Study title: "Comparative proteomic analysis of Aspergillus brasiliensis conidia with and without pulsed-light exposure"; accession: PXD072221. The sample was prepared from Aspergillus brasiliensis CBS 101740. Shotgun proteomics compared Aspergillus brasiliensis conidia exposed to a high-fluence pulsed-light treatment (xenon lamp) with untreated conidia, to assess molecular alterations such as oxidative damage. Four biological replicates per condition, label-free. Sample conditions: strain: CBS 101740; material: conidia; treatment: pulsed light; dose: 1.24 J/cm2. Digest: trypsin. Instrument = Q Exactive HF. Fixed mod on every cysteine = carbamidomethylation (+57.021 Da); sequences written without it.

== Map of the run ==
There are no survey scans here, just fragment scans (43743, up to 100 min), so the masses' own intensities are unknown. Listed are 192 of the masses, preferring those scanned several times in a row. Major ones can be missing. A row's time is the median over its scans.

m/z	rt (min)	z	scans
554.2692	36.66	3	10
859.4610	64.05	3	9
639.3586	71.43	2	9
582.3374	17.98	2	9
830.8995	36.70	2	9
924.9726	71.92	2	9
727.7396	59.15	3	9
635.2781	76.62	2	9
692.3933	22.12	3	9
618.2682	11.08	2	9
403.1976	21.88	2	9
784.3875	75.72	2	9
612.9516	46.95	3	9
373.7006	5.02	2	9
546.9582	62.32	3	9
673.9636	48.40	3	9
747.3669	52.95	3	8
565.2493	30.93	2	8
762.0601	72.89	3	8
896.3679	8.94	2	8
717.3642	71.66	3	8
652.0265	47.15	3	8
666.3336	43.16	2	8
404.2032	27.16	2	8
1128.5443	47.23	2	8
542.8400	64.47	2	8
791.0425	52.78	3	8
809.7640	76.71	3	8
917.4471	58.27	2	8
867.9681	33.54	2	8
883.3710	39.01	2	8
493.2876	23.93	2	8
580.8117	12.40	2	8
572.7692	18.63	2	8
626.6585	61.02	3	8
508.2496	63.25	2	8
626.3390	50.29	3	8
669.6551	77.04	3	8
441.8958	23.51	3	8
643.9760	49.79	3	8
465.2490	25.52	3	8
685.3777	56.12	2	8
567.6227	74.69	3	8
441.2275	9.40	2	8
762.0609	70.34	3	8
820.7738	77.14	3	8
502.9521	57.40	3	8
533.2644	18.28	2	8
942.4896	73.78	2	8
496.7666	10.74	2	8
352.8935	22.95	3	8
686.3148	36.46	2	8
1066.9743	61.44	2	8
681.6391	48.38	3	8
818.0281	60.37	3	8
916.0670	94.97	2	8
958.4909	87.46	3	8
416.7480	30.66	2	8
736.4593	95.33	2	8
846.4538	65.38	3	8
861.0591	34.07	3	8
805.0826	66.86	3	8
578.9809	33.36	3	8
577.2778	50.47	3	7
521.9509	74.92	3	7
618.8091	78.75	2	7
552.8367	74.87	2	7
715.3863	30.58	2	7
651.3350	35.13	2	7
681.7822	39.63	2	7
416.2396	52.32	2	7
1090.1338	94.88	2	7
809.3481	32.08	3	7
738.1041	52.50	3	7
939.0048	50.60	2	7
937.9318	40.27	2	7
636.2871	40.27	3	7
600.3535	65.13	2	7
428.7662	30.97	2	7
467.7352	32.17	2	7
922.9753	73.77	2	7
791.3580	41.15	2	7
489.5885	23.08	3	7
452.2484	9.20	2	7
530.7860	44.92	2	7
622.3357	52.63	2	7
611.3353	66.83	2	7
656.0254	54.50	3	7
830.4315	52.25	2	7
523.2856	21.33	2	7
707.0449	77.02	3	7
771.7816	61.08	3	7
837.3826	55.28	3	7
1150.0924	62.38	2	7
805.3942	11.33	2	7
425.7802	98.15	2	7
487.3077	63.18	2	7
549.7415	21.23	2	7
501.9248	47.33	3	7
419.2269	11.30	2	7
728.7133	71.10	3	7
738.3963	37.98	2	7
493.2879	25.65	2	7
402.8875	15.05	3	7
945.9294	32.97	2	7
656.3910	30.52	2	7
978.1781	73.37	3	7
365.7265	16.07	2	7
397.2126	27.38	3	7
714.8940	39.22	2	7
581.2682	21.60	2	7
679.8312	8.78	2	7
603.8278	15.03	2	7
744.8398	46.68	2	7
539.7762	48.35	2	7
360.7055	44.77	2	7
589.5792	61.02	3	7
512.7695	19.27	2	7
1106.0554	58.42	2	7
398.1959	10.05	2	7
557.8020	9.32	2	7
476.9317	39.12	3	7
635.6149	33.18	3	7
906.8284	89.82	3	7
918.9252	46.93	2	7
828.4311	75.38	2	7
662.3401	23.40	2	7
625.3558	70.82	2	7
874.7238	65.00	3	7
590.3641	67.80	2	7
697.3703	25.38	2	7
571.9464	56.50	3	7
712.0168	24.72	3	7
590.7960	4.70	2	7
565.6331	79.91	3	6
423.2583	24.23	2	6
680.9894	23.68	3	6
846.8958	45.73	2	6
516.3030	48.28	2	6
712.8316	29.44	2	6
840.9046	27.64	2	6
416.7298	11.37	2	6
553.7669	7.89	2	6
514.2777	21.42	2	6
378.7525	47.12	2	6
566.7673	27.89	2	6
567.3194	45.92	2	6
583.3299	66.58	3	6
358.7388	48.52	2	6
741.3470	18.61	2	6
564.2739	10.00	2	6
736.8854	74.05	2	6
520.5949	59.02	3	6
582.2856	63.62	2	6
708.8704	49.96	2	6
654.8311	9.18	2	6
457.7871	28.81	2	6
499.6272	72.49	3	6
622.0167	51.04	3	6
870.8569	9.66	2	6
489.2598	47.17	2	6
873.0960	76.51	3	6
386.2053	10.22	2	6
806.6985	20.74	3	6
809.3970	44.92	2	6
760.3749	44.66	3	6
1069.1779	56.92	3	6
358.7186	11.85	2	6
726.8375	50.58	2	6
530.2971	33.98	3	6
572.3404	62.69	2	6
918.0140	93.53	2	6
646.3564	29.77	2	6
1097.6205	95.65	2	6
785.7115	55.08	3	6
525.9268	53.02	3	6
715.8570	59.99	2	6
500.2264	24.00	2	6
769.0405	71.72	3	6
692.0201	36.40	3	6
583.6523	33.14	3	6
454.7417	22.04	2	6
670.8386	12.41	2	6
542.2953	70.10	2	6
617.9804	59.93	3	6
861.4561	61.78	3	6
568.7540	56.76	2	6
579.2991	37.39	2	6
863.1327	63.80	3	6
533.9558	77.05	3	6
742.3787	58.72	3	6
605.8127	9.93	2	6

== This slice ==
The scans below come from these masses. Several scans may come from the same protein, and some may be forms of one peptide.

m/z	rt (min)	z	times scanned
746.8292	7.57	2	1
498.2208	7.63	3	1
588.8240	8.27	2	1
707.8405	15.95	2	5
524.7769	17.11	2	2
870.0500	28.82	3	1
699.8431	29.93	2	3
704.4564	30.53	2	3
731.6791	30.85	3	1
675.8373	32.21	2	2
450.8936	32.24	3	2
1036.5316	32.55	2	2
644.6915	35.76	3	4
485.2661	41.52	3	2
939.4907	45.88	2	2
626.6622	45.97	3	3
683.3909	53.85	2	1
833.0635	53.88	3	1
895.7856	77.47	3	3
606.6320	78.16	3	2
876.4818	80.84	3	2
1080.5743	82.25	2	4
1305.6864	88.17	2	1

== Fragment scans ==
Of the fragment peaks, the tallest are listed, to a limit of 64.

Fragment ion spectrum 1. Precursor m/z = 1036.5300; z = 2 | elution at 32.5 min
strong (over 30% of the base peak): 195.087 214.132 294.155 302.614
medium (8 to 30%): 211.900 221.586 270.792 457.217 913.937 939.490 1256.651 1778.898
Rank 1: GHVYTEEQRPGTPLFNVK
Certainty: toss-up
Not ruled out: none in contention
From: Elongation factor 2 (ASPBRDRAFT_400991, A0A1L9UWY7), if the peptide is right
Peak identities: 195.09 (b2) | 294.16 (b3) | 457.22 (b4) | 913.94 (b16++) | 939.49 (y16++) | 1778.90 (y15)

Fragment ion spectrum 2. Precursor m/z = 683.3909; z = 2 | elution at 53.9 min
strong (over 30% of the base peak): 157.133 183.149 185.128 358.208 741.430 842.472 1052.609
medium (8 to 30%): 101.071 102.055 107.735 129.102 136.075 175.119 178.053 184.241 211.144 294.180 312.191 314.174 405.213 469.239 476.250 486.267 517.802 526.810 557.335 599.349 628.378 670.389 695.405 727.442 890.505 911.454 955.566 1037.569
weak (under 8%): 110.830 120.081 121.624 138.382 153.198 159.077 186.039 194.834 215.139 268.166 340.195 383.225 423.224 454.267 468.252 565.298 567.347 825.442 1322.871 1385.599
Rank 1: AIEPLTAALQPGGK
Certainty: near certain
Not ruled out: none in contention
From: Enoyl reductase (ER) domain-containing protein (ASPBRDRAFT_131303, A0A1L9UD52)
Peak identities: 101.07 (immonium Q) | 102.06 (immonium E) | 129.10 (y1-H2O) | 157.13 (a2) | 183.15 (int. PL-CO) | 185.13 (b2) | 211.14 (int. PL) | 215.14 (int. LT) | 294.18 (int. PLT-H2O) | 312.19 (int. PLT) | 314.17 (b3) | 340.20 (y4-H2O) | 358.21 (y4) | 454.27 (int. PLTAA) | 469.24 (y5-NH3) | 486.27 (y5) | 517.80 (y11-H2O++) | 526.81 (y11++) | 567.35 (int. PLTAAL) | 599.35 (y6) | 670.39 (y7) | 741.43 (y8) | 825.44 (y9-NH3) | 842.47 (y9) | 955.57 (y10) | 1052.61 (y11)
Apparently also in the isolation window: VTQFYVAPTALR (2+, m/z 683.38): 175.12 (y1) | 476.25 (b4) | 628.38 (y6) | 727.44 (y7) | 890.51 (y8)

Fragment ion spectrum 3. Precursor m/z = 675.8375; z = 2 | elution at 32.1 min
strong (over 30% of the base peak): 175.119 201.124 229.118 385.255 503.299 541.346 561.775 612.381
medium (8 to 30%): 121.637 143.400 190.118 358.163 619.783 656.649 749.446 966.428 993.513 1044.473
Rank 1: DLEEDHAGVPLR
Certainty: near certain
Not ruled out: none in contention
From: Elongation factor 2 (ASPBRDRAFT_400991, A0A1L9UWY7)
Peak identities: 175.12 (y1) | 201.12 (a2) | 229.12 (b2) | 358.16 (b3) | 385.26 (y3) | 541.35 (y5) | 561.78 (y10++) | 612.38 (y6) | 749.45 (y7) | 966.43 (b9) | 993.51 (y9)

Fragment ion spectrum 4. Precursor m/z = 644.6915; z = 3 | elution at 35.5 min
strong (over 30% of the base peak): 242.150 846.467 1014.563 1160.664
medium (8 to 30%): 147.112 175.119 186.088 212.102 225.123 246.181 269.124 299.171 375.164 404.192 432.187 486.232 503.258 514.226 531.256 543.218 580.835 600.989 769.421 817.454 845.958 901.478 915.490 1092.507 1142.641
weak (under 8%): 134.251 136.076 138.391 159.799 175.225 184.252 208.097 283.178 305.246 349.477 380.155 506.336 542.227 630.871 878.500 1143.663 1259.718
Rank 1: IQGPNYVPGKKEDLFVK
Certainty: near certain
Not ruled out: none in contention
From: Elongation factor 2 (ASPBRDRAFT_400991, A0A1L9UWY7)
Peak identities: 136.08 (immonium Y) | 147.11 (y1) | 186.09 (int. QG) | 212.10 (int. PN) | 225.12 (b2-NH3) | 242.15 (b2) | 246.18 (y2) | 269.12 (int. GPN) | 283.18 (int. PGK) | 299.17 (b3) | 375.16 (int. PNY) | 432.19 (int. GPNY) | 506.34 (y4) | 580.84 (y10++) | 817.45 (y14++) | 845.96 (y15++) | 846.47 (y15++ iso1) | 878.50 (y7) | 901.48 (y16-NH3++) | 1142.64 (y10-H2O) | 1160.66 (y10) | 1259.72 (y11)

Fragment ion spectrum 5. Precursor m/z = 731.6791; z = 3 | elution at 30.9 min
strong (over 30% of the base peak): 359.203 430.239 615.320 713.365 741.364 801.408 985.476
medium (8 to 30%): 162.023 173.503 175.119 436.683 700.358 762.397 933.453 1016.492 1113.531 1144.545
Rank 1: NSSRPGAAPFQM(ox)GNFGQAPSR
Certainty: very likely
Not ruled out: none in contention
From: MIF4G domain-containing protein (ASPBRDRAFT_195873, A0A1L9UJ41)
Peak identities: 175.12 (y1) | 359.20 (y3) | 430.24 (y4) | 615.32 (y6) | 713.37 (a8) | 741.36 (b8) | 762.40 (y7) | 933.45 (y9) | 985.48 (b10) | 1016.49 (y10-CH4SO) | 1113.53 (b11) | 1144.55 (y11-CH4SO)

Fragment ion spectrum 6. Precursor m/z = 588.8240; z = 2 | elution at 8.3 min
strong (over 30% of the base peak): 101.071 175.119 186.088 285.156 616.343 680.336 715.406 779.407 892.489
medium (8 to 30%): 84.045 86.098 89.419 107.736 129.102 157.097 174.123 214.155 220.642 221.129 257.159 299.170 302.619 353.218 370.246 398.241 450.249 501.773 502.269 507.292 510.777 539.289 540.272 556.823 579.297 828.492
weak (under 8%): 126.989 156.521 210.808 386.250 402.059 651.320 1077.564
Rank 1: VGQIVTEM(ox)RK
Certainty: near certain
Not ruled out: none in contention
From: Elongation factor 2 (ASPBRDRAFT_400991, A0A1L9UWY7)
Peak identities: 84.05 (immonium E-H2O) | 86.10 (immonium L/I) | 101.07 (immonium Q) | 129.10 (a2) | 157.10 (b2) | 186.09 (int. GQ) | 257.16 (a3) | 285.16 (b3) | 299.17 (int. GQI) | 370.25 (a4) | 386.25 (y3-CH4SO) | 398.24 (b4) | 450.25 (y3) | 501.77 (y8-H2O++) | 502.27 (y8-NH3++) | 507.29 (y9-CH4SO++) | 510.78 (y8++) | 539.29 (y9++) | 556.82 (prec-CH4SO++) | 579.30 (y4) | 616.34 (y5-CH4SO) | 680.34 (y5) | 715.41 (y6-CH4SO) | 779.41 (y6) | 828.49 (y7-CH4SO) | 892.49 (y7) | 1077.56 (y9)

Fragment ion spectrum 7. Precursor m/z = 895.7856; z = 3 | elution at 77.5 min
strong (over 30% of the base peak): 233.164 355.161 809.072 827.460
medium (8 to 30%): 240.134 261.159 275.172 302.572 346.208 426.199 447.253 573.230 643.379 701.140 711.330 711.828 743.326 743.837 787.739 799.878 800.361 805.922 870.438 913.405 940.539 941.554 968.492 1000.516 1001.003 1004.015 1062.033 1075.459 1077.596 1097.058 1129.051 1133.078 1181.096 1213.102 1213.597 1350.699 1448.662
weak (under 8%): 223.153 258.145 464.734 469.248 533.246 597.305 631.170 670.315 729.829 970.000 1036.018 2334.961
Rank 1: FLPAADAM(ox)LEM(ox)ICIHLPSPVTAQK
Certainty: near certain
Not ruled out: none in contention
From: Elongation factor 2 (ASPBRDRAFT_400991, A0A1L9UWY7)
Peak identities: 233.16 (a2) | 240.13 (int. PAA) | 258.15 (y2-NH3) | 261.16 (b2) | 275.17 (y2) | 346.21 (y3) | 355.16 (int. PAAD) | 426.20 (int. PAADA) | 447.25 (y4) | 573.23 (int. PAADAM(ox)) | 597.31 (b6-H2O) | 643.38 (y6) | 805.92 (y14++) | 809.07 (y22+++) | 827.46 (y8) | 870.44 (y15++) | 940.54 (y9) | 1000.52 (y17++) | 1004.02 (y18-CH4SO++) | 1036.02 (y18++) | 1077.60 (y10) | 1097.06 (y20-CH4SO++) | 1129.05 (y20++) | 1181.10 (y22-CH4SO++) | 1213.10 (y22++) | 1213.60 (y22++ iso1) | 1350.70 (y12)

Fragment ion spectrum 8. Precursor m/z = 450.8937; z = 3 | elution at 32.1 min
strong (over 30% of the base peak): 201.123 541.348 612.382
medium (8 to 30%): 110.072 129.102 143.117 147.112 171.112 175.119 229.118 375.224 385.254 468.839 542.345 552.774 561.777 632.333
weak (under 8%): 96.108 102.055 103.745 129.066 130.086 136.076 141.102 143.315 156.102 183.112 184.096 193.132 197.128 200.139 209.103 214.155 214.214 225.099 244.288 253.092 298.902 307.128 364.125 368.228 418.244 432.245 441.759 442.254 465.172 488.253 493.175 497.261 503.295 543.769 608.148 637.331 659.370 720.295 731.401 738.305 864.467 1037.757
Same neutral mass as scan 3, at another charge and at about the same time. Shared peaks include that scan's b2, y1, y3, y5, y6 and y10++.
Rank 1: DLEEDHAGVPLR
Certainty: near certain
Not ruled out: none in contention
From: Elongation factor 2 (ASPBRDRAFT_400991, A0A1L9UWY7)
Peak identities: 102.06 (immonium E) | 110.07 (immonium H) | 129.07 (int. AG) | 175.12 (y1) | 193.13 (y3++) | 197.13 (int. VP) | 201.12 (a2) | 209.10 (int. HA) | 225.10 (int. DH-CO) | 229.12 (b2) | 253.09 (int. DH) | 368.23 (y3-NH3) | 375.22 (y7++) | 385.25 (y3) | 488.25 (y9-H2O++) | 497.26 (y9++) | 541.35 (y5) | 552.77 (y10-H2O++) | 561.78 (y10++) | 612.38 (y6) | 864.47 (y8)

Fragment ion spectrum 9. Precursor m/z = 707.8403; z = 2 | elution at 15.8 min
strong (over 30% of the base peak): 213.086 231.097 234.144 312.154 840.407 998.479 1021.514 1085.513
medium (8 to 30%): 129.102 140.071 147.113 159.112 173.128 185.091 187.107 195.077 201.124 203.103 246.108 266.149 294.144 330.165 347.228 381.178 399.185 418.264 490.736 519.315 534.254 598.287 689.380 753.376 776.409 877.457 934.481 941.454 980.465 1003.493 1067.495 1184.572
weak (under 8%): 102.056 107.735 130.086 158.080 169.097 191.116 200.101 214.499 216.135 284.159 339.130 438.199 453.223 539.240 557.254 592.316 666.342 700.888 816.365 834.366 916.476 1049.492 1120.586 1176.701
Rank 1: ETVSGTSSM(ox)TALSK
Certainty: near certain
Not ruled out: none in contention
From: Elongation factor 2 (ASPBRDRAFT_400991, A0A1L9UWY7)
Peak identities: 102.06 (a1) | 129.10 (y1-H2O) | 130.09 (y1-NH3) | 147.11 (y1) | 159.11 (int. VS-CO) | 169.10 (int. VS-H2O) | 173.13 (int. TV-CO) | 187.11 (int. VS) | 201.12 (int. TV) | 203.10 (a2) | 213.09 (b2-H2O) | 216.14 (y2-H2O) | 231.10 (b2) | 234.14 (y2) | 246.11 (int. SGT) | 312.15 (b3-H2O) | 330.17 (b3) | 347.23 (y3) | 399.19 (b4-H2O) | 418.26 (y4) | 490.74 (y10-H2O++) | 519.32 (y5) | 534.25 (y11-H2O++) | 557.25 (b6-H2O) | 666.34 (y6) | 689.38 (y7-CH4SO) | 753.38 (y7) | 776.41 (y8-CH4SO) | 840.41 (y8) | 877.46 (y9-CH4SO) | 934.48 (y10-CH4SO) | 941.45 (y9) | 980.47 (y10-H2O) | 998.48 (y10) | 1021.51 (y11-CH4SO) | 1067.50 (y11-H2O) | 1085.51 (y11) | 1120.59 (y12-CH4SO) | 1184.57 (y12)

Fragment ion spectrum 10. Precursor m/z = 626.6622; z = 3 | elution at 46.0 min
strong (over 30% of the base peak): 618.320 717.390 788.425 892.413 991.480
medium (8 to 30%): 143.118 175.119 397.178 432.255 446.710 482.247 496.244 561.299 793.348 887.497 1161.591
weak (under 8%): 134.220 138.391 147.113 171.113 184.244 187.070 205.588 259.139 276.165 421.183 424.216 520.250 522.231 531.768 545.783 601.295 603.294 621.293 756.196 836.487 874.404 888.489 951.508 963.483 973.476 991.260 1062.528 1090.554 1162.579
Rank 1: VPGHETVGDVVAVGEGVTR
Certainty: near certain
Not ruled out: none in contention
From: Enoyl reductase (ER) domain-containing protein (ASPBRDRAFT_131303, A0A1L9UD52)
Peak identities: 143.12 (int. VA-CO) | 171.11 (int. VA) | 175.12 (y1) | 187.07 (int. GE) | 259.14 (y2-NH3) | 276.17 (y2) | 421.18 (int. PGHE) | 432.26 (y4) | 446.71 (b9++) | 496.24 (b10++) | 520.25 (b5) | 522.23 (int. PGHET) | 545.78 (b11++) | 561.30 (y5) | 601.30 (y6-NH3) | 603.29 (b6-H2O) | 618.32 (y6) | 621.29 (b6) | 717.39 (y7) | 788.43 (y8) | 874.40 (b9-H2O) | 887.50 (y9) | 892.41 (b9) | 963.48 (a10) | 973.48 (b10-H2O) | 991.48 (b10) | 1090.55 (b11) | 1161.59 (b12)

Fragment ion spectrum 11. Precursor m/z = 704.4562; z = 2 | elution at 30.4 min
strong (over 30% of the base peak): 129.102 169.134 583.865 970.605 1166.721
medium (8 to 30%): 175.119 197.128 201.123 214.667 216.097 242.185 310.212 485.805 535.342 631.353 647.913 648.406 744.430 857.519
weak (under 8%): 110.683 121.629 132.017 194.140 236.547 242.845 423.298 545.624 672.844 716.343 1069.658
Rank 1: IKPVLIINKVDR
Certainty: near certain
Not ruled out: none in contention
From: Elongation factor 2 (ASPBRDRAFT_400991, A0A1L9UWY7)
Peak identities: 169.13 (int. PV-CO) | 175.12 (y1) | 197.13 (int. PV) | 242.19 (b2) | 310.21 (int. PVL) | 423.30 (int. PVLI) | 485.81 (y8++) | 535.34 (y9++) | 583.87 (y10++) | 631.35 (y5) | 647.91 (y11++) | 744.43 (y6) | 857.52 (y7) | 970.61 (y8) | 1069.66 (y9) | 1166.72 (y10)

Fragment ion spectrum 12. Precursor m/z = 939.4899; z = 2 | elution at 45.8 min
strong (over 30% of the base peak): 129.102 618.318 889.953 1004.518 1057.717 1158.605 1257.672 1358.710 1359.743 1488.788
Rank 1: VPGHETVGDVVAVGEGVTR
Certainty: very likely
Not ruled out: none in contention
From: Enoyl reductase (ER) domain-containing protein (ASPBRDRAFT_131303, A0A1L9UD52)
Peak identities: 618.32 (y6) | 889.95 (y18++) | 1158.61 (y12) | 1257.67 (y13) | 1358.71 (y14)

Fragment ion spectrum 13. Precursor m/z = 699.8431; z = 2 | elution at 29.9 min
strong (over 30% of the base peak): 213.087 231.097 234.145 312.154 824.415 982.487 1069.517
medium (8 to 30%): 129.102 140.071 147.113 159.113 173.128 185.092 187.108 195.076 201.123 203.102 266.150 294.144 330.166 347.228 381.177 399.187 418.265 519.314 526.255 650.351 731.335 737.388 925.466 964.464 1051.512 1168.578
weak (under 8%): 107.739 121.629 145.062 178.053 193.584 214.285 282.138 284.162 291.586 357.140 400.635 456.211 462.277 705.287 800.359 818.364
Compared with scan 9, this peptide measures about 15.99 Da lighter. Recurring here: scan 9's b2, b3, y1, y2, y3, y4 and y5. Shifted by that mass: that scan's y6 to 650.35, y7 to 737.39, y8 to 824.42, y9 to 925.47, y10 to 982.49.
Rank 1: ETVSGTSSMTALSK
Certainty: near certain
Not ruled out: none in contention
From: Elongation factor 2 (ASPBRDRAFT_400991, A0A1L9UWY7)
Peak identities: 129.10 (y1-H2O) | 145.06 (int. SG) | 147.11 (y1) | 159.11 (int. VS-CO) | 173.13 (int. TV-CO) | 187.11 (int. VS) | 201.12 (int. TV) | 203.10 (a2) | 213.09 (b2-H2O) | 231.10 (b2) | 234.15 (y2) | 312.15 (b3-H2O) | 330.17 (b3) | 347.23 (y3) | 399.19 (b4-H2O) | 418.27 (y4) | 456.21 (b5-H2O) | 519.31 (y5) | 526.26 (y11-H2O++) | 650.35 (y6) | 737.39 (y7) | 824.42 (y8) | 925.47 (y9) | 982.49 (y10) | 1051.51 (y11-H2O) | 1069.52 (y11) | 1168.58 (y12)

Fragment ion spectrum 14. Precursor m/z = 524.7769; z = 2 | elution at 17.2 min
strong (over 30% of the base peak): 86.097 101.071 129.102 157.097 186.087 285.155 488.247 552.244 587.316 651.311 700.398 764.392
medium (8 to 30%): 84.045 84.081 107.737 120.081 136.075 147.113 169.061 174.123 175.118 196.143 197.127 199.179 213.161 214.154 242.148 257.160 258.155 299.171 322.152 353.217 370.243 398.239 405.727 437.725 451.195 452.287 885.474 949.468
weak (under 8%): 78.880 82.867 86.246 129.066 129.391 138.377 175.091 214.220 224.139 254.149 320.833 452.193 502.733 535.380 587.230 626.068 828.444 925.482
Compared with scan 6, this peptide measures about 128.09 Da lighter. Recurring here: scan 6's b2, b3 and b4. Moved by the same mass: that scan's y3 to 322.15 (y2 here), y4 to 451.20 (y3 here), y5 to 552.24 (y4 here), y6 to 651.31 (y5 here), y7 to 764.39 (y6 here).
Rank 1: VGQIVTEM(ox)R
Certainty: near certain
Not ruled out: none in contention
From: Elongation factor 2 (ASPBRDRAFT_400991, A0A1L9UWY7)
Peak identities: 84.05 (immonium E-H2O) | 86.10 (immonium L/I) | 101.07 (immonium Q) | 129.10 (a2) | 157.10 (b2) | 175.12 (y1) | 186.09 (int. GQ) | 213.16 (int. IV) | 214.15 (int. QI-CO) | 242.15 (int. QI) | 257.16 (a3) | 258.16 (y2-CH4SO) | 285.16 (b3) | 299.17 (int. GQI) | 322.15 (y2) | 370.24 (a4) | 398.24 (b4) | 437.73 (y7-H2O++) | 451.20 (y3) | 488.25 (y4-CH4SO) | 552.24 (y4) | 587.32 (y5-CH4SO) | 651.31 (y5) | 700.40 (y6-CH4SO) | 764.39 (y6) | 885.47 (y8-CH4SO) | 949.47 (y8)

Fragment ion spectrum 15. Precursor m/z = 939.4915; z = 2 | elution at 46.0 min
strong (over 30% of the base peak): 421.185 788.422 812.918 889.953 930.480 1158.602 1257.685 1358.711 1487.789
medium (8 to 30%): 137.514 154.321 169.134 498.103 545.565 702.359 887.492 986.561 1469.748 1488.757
Same precursor as scan 12 and at about the same time. Recurring here: that scan's y12, y13, y14 and y18++.
Rank 1: VPGHETVGDVVAVGEGVTR
Certainty: near certain
Not ruled out: none in contention
From: Enoyl reductase (ER) domain-containing protein (ASPBRDRAFT_131303, A0A1L9UD52)
Peak identities: 169.13 (a2) | 421.19 (int. PGHE) | 702.36 (b7-H2O) | 788.42 (y8) | 812.92 (y16++) | 887.49 (y9) | 889.95 (y18++) | 930.48 (prec-H2O++) | 986.56 (y10) | 1158.60 (y12) | 1257.69 (y13) | 1358.71 (y14) | 1469.75 (y15-H2O) | 1487.79 (y15)

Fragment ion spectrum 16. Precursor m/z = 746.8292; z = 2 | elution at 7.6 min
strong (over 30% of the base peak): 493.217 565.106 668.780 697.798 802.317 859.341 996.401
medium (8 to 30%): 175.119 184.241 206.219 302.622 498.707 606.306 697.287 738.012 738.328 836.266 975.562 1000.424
Rank 1: VGGPWHGGHDGTCR
Certainty: near certain
Not ruled out: none in contention
From: Enoyl reductase (ER) domain-containing protein (ASPBRDRAFT_131303, A0A1L9UD52)
Peak identities: 175.12 (y1) | 493.22 (y4) | 498.71 (y9++) | 668.78 (y12++) | 697.29 (y13++) | 738.33 (prec-NH3++) | 802.32 (y7) | 859.34 (y8) | 996.40 (y9) | 1000.42 (b10)

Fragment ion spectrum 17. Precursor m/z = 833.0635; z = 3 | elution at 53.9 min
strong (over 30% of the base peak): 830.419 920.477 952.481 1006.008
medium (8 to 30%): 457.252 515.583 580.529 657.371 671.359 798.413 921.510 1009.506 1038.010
Rank 1: TSSM(ox)GNPFGNFGRPGM(ox)GIGAPGISR
Certainty: very likely
Not ruled out: none in contention
From: MIF4G domain-containing protein (ASPBRDRAFT_195873, A0A1L9UJ41)
Peak identities: 657.37 (y7) | 671.36 (y14++) | 830.42 (y17++) | 952.48 (y19++) | 1009.51 (y20++) | 1038.01 (y21++)

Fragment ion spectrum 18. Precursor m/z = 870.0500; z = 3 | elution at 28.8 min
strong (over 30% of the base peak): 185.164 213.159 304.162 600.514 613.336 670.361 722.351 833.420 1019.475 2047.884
Rank 1: VLACGVCHSDASM(ox)ANGEYGPVQNR
Certainty: toss-up
Not ruled out: none in contention
From: Enoyl reductase (ER) domain-containing protein (ASPBRDRAFT_131303, A0A1L9UD52), if the peptide is right
Peak identities: 185.16 (a2) | 213.16 (b2) | 613.34 (y5) | 670.36 (y6) | 833.42 (y7) | 1019.48 (y9)

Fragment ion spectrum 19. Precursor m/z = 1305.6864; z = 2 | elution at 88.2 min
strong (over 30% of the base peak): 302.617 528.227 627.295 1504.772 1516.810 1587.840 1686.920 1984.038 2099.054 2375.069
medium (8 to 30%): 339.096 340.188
Rank 1: VPSDLDPAEVAPLLCAGVTVFNGIR
Certainty: toss-up
Not ruled out: none in contention
From: Enoyl reductase (ER) domain-containing protein (ASPBRDRAFT_131303, A0A1L9UD52), if the peptide is right
Peak identities: 627.30 (b6) | 1516.81 (y14) | 1587.84 (y15) | 1686.92 (y16) | 1984.04 (y19) | 2099.05 (y20)

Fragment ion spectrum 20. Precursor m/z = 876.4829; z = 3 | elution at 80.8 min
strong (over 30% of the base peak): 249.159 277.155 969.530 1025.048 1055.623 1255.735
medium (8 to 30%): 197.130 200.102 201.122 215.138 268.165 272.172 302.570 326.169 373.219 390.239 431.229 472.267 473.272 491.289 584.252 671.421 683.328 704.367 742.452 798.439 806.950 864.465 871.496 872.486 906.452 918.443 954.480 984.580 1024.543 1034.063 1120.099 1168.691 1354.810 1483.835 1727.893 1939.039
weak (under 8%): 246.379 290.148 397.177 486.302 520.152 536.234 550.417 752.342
Rank 1: LYLTAQPLDEEVSLAIEAGKITPR
Certainty: near certain
Not ruled out: none in contention
From: Elongation factor 2 (ASPBRDRAFT_400991, A0A1L9UWY7)
Peak identities: 197.13 (int. LT-H2O) | 200.10 (int. AQ) | 201.12 (int. SL) | 215.14 (int. LT) | 249.16 (a2) | 272.17 (y2) | 277.16 (b2) | 326.17 (int. PLD) | 373.22 (y3) | 390.24 (b3) | 473.27 (b4-H2O) | 486.30 (y4) | 491.29 (b4) | 584.25 (int. PLDEE) | 671.42 (y6) | 683.33 (int. PLDEEV) | 742.45 (y7) | 798.44 (y15-NH3++) | 806.95 (y15++) | 864.47 (y16++) | 871.50 (y8) | 969.53 (y18++) | 984.58 (y9) | 1024.54 (y19-H2O++) | 1025.05 (y19-NH3++) | 1055.62 (y10) | 1168.69 (y11) | 1255.74 (y12) | 1354.81 (y13) | 1483.84 (y14) | 1727.89 (y16)

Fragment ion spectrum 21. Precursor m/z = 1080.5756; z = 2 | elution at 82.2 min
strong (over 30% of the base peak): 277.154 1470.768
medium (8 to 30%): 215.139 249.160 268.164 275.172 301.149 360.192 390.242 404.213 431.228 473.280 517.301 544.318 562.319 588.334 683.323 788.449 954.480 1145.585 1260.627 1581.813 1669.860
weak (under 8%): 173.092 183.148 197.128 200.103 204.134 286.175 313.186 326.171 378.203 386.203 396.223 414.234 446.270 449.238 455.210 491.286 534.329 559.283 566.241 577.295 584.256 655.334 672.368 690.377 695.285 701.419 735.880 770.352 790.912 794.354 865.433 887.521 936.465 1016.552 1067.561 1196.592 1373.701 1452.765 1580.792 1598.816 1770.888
Compared with scan 20, the neutral mass is about 467.29 Da lighter. Shared peaks include scan 20's b2, b3 and b4. Moved by the same mass: that scan's y6 to 204.13 (y2 here), y8 to 404.21 (y4 here), y9 to 517.30 (y5 here), y10 to 588.33 (y6 here), y12 to 788.45 (y8 here).
Rank 1: LYLTAQPLDEEVSLAIEAGK
Certainty: near certain
Not ruled out: none in contention
From: Elongation factor 2 (ASPBRDRAFT_400991, A0A1L9UWY7)
Peak identities: 173.09 (int. TA) | 197.13 (int. LT-H2O) | 200.10 (int. AQ) | 204.13 (y2) | 215.14 (int. LT) | 249.16 (a2) | 268.16 (int. LTA-H2O) | 275.17 (y3) | 277.15 (b2) | 286.18 (int. LTA) | 301.15 (int. TAQ) | 326.17 (int. PLD) | 360.19 (int. YLT-H2O) | 378.20 (int. YLT) | 386.20 (y4-H2O) | 390.24 (b3) | 404.21 (y4) | 414.23 (int. LTAQ) | 449.24 (int. YLTA) | 455.21 (int. PLDE) | 473.28 (b4-H2O) | 491.29 (b4) | 517.30 (y5) | 534.33 (a5) | 544.32 (b5-H2O) | 562.32 (b5) | 584.26 (int. PLDEE) | 588.33 (y6) | 672.37 (b6-H2O) | 683.32 (int. PLDEEV) | 690.38 (b6) | 701.42 (y7) | 735.88 (y14++) | 788.45 (y8) | 790.91 (y15-H2O++) | 887.52 (y9) | 1016.55 (y10) | 1145.59 (y11) | 1260.63 (y12) | 1373.70 (y13) | 1452.77 (y14-H2O) | 1470.77 (y14) | 1580.79 (y15-H2O) | 1581.81 (y15-NH3) | 1598.82 (y15) | 1669.86 (y16) | 1770.89 (y17)

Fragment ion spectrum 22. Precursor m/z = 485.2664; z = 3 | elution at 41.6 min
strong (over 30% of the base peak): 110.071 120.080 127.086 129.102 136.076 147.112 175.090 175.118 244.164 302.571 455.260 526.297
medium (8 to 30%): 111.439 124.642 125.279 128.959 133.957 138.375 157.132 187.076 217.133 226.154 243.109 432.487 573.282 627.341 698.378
Rank 1: AMGGAGLVVATAPNPK
Certainty: very likely
Not ruled out: none in contention
From: Enoyl reductase (ER) domain-containing protein (ASPBRDRAFT_131303, A0A1L9UD52)
Peak identities: 129.10 (y1-H2O) | 147.11 (y1) | 175.09 (a2) | 226.15 (y2-H2O) | 243.11 (int. GGAG) | 244.16 (y2) | 455.26 (y4) | 526.30 (y5) | 627.34 (y6) | 698.38 (y7)

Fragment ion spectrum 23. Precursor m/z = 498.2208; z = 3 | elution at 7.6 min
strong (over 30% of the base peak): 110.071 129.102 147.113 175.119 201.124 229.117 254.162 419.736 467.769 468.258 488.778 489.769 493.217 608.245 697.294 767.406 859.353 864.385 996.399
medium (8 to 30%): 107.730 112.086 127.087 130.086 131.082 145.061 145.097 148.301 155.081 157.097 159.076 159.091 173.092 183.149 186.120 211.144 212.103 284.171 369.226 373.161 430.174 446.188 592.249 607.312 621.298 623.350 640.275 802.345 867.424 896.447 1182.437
The same neutral mass as scan 16, in a different charge state and at about the same time. Shared peaks include scan 16's y1, y4, y8, y9 and y13++.
Rank 1: VGGPWHGGHDGTCR
Certainty: near certain
Not ruled out: none in contention
From: Enoyl reductase (ER) domain-containing protein (ASPBRDRAFT_131303, A0A1L9UD52)
Peak identities: 110.07 (immonium H) | 112.09 (immonium R-NH3) | 129.10 (a2) | 157.10 (b2) | 159.09 (immonium W) | 175.12 (y1) | 186.12 (a3) | 212.10 (int. GGP) | 373.16 (y6++) | 430.17 (y8++) | 446.19 (y12+++) | 493.22 (y4) | 608.25 (y5) | 640.28 (y11++) | 697.29 (y13++) | 859.35 (y8) | 996.40 (y9)

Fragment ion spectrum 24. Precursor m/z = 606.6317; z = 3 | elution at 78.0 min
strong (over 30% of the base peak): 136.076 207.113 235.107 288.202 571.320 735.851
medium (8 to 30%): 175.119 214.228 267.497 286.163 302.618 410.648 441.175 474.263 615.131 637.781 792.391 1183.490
Rank 1: AYLPVNESFGFPGELR plus a sodium ion in place of a proton (+21.982 Da), site not determined
Certainty: toss-up
Not ruled out: none in contention
From: Elongation factor 2 (ASPBRDRAFT_400991, A0A1L9UWY7), if the peptide is right
Peak identities: 136.08 (immonium Y) | 175.12 (y1) | 207.11 (a2) | 235.11 (b2) | 286.16 (y5++) | 288.20 (y2) | 474.26 (y4) | 571.32 (y5) | 735.85 (y13++) | 792.39 (y14++)

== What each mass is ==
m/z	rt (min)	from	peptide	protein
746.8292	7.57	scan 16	VGGPWHGGHDGTCR	Enoyl reductase (ER) domain-containing protein (A0A1L9UD52)
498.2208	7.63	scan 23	VGGPWHGGHDGTCR	Enoyl reductase (ER) domain-containing protein (A0A1L9UD52)
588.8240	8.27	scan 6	VGQIVTEM(ox)RK	Elongation factor 2 (A0A1L9UWY7)
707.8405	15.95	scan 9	ETVSGTSSM(ox)TALSK	Elongation factor 2 (A0A1L9UWY7)
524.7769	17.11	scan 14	VGQIVTEM(ox)R	Elongation factor 2 (A0A1L9UWY7)
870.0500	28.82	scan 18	VLACGVCHSDASM(ox)ANGEYGPVQNR (uncertain)	Enoyl reductase (ER) domain-containing protein (A0A1L9UD52), if the peptide is right
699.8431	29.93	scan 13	ETVSGTSSMTALSK	Elongation factor 2 (A0A1L9UWY7)
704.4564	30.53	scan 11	IKPVLIINKVDR	Elongation factor 2 (A0A1L9UWY7)
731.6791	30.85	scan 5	NSSRPGAAPFQM(ox)GNFGQAPSR	MIF4G domain-containing protein (A0A1L9UJ41)
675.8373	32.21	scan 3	DLEEDHAGVPLR	Elongation factor 2 (A0A1L9UWY7)
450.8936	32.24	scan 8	DLEEDHAGVPLR	Elongation factor 2 (A0A1L9UWY7)
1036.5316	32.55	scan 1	GHVYTEEQRPGTPLFNVK (uncertain)	Elongation factor 2 (A0A1L9UWY7), if the peptide is right
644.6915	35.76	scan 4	IQGPNYVPGKKEDLFVK	Elongation factor 2 (A0A1L9UWY7)
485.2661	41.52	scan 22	AMGGAGLVVATAPNPK	Enoyl reductase (ER) domain-containing protein (A0A1L9UD52)
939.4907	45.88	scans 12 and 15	VPGHETVGDVVAVGEGVTR	Enoyl reductase (ER) domain-containing protein (A0A1L9UD52)
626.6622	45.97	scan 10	VPGHETVGDVVAVGEGVTR	Enoyl reductase (ER) domain-containing protein (A0A1L9UD52)
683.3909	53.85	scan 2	AIEPLTAALQPGGK	Enoyl reductase (ER) domain-containing protein (A0A1L9UD52)
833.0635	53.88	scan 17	TSSM(ox)GNPFGNFGRPGM(ox)GIGAPGISR	MIF4G domain-containing protein (A0A1L9UJ41)
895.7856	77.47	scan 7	FLPAADAM(ox)LEM(ox)ICIHLPSPVTAQK	Elongation factor 2 (A0A1L9UWY7)
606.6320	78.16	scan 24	AYLPVNESFGFPGELR, carrying a sodium ion in place of a proton (+21.982 Da) at an undetermined site (only a guess)	Elongation factor 2 (A0A1L9UWY7), if the peptide is right
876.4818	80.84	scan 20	LYLTAQPLDEEVSLAIEAGKITPR	Elongation factor 2 (A0A1L9UWY7)
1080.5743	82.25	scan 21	LYLTAQPLDEEVSLAIEAGK	Elongation factor 2 (A0A1L9UWY7)
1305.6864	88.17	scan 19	VPSDLDPAEVAPLLCAGVTVFNGIR (uncertain)	Enoyl reductase (ER) domain-containing protein (A0A1L9UD52), if the peptide is right

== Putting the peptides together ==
- Scans 2, 10, 12, 15, 16, 22 and 23: 4 peptides of Enoyl reductase (ER) domain-containing protein (ASPBRDRAFT_131303, A0A1L9UD52). These scans cover residues 62-80, 87-100 and 230-259 of its 339 residues. Scans 18 and 19 may belong here too.
- Scans 3, 4, 6, 7, 8, 9, 11, 13, 14, 20 and 21: 9 peptides of Elongation factor 2 (ASPBRDRAFT_400991, A0A1L9UWY7). These scans cover residues 140-151, 316-339, 402-418, 533-544, 554-567, 575-598 and 805-814 of its 832 residues. Scans 1 and 24 may belong here too.
- Scans 5 and 17: 2 peptides of MIF4G domain-containing protein (ASPBRDRAFT_195873, A0A1L9UJ41). These scans cover residues 954-974 and 995-1019 of its 1542 residues.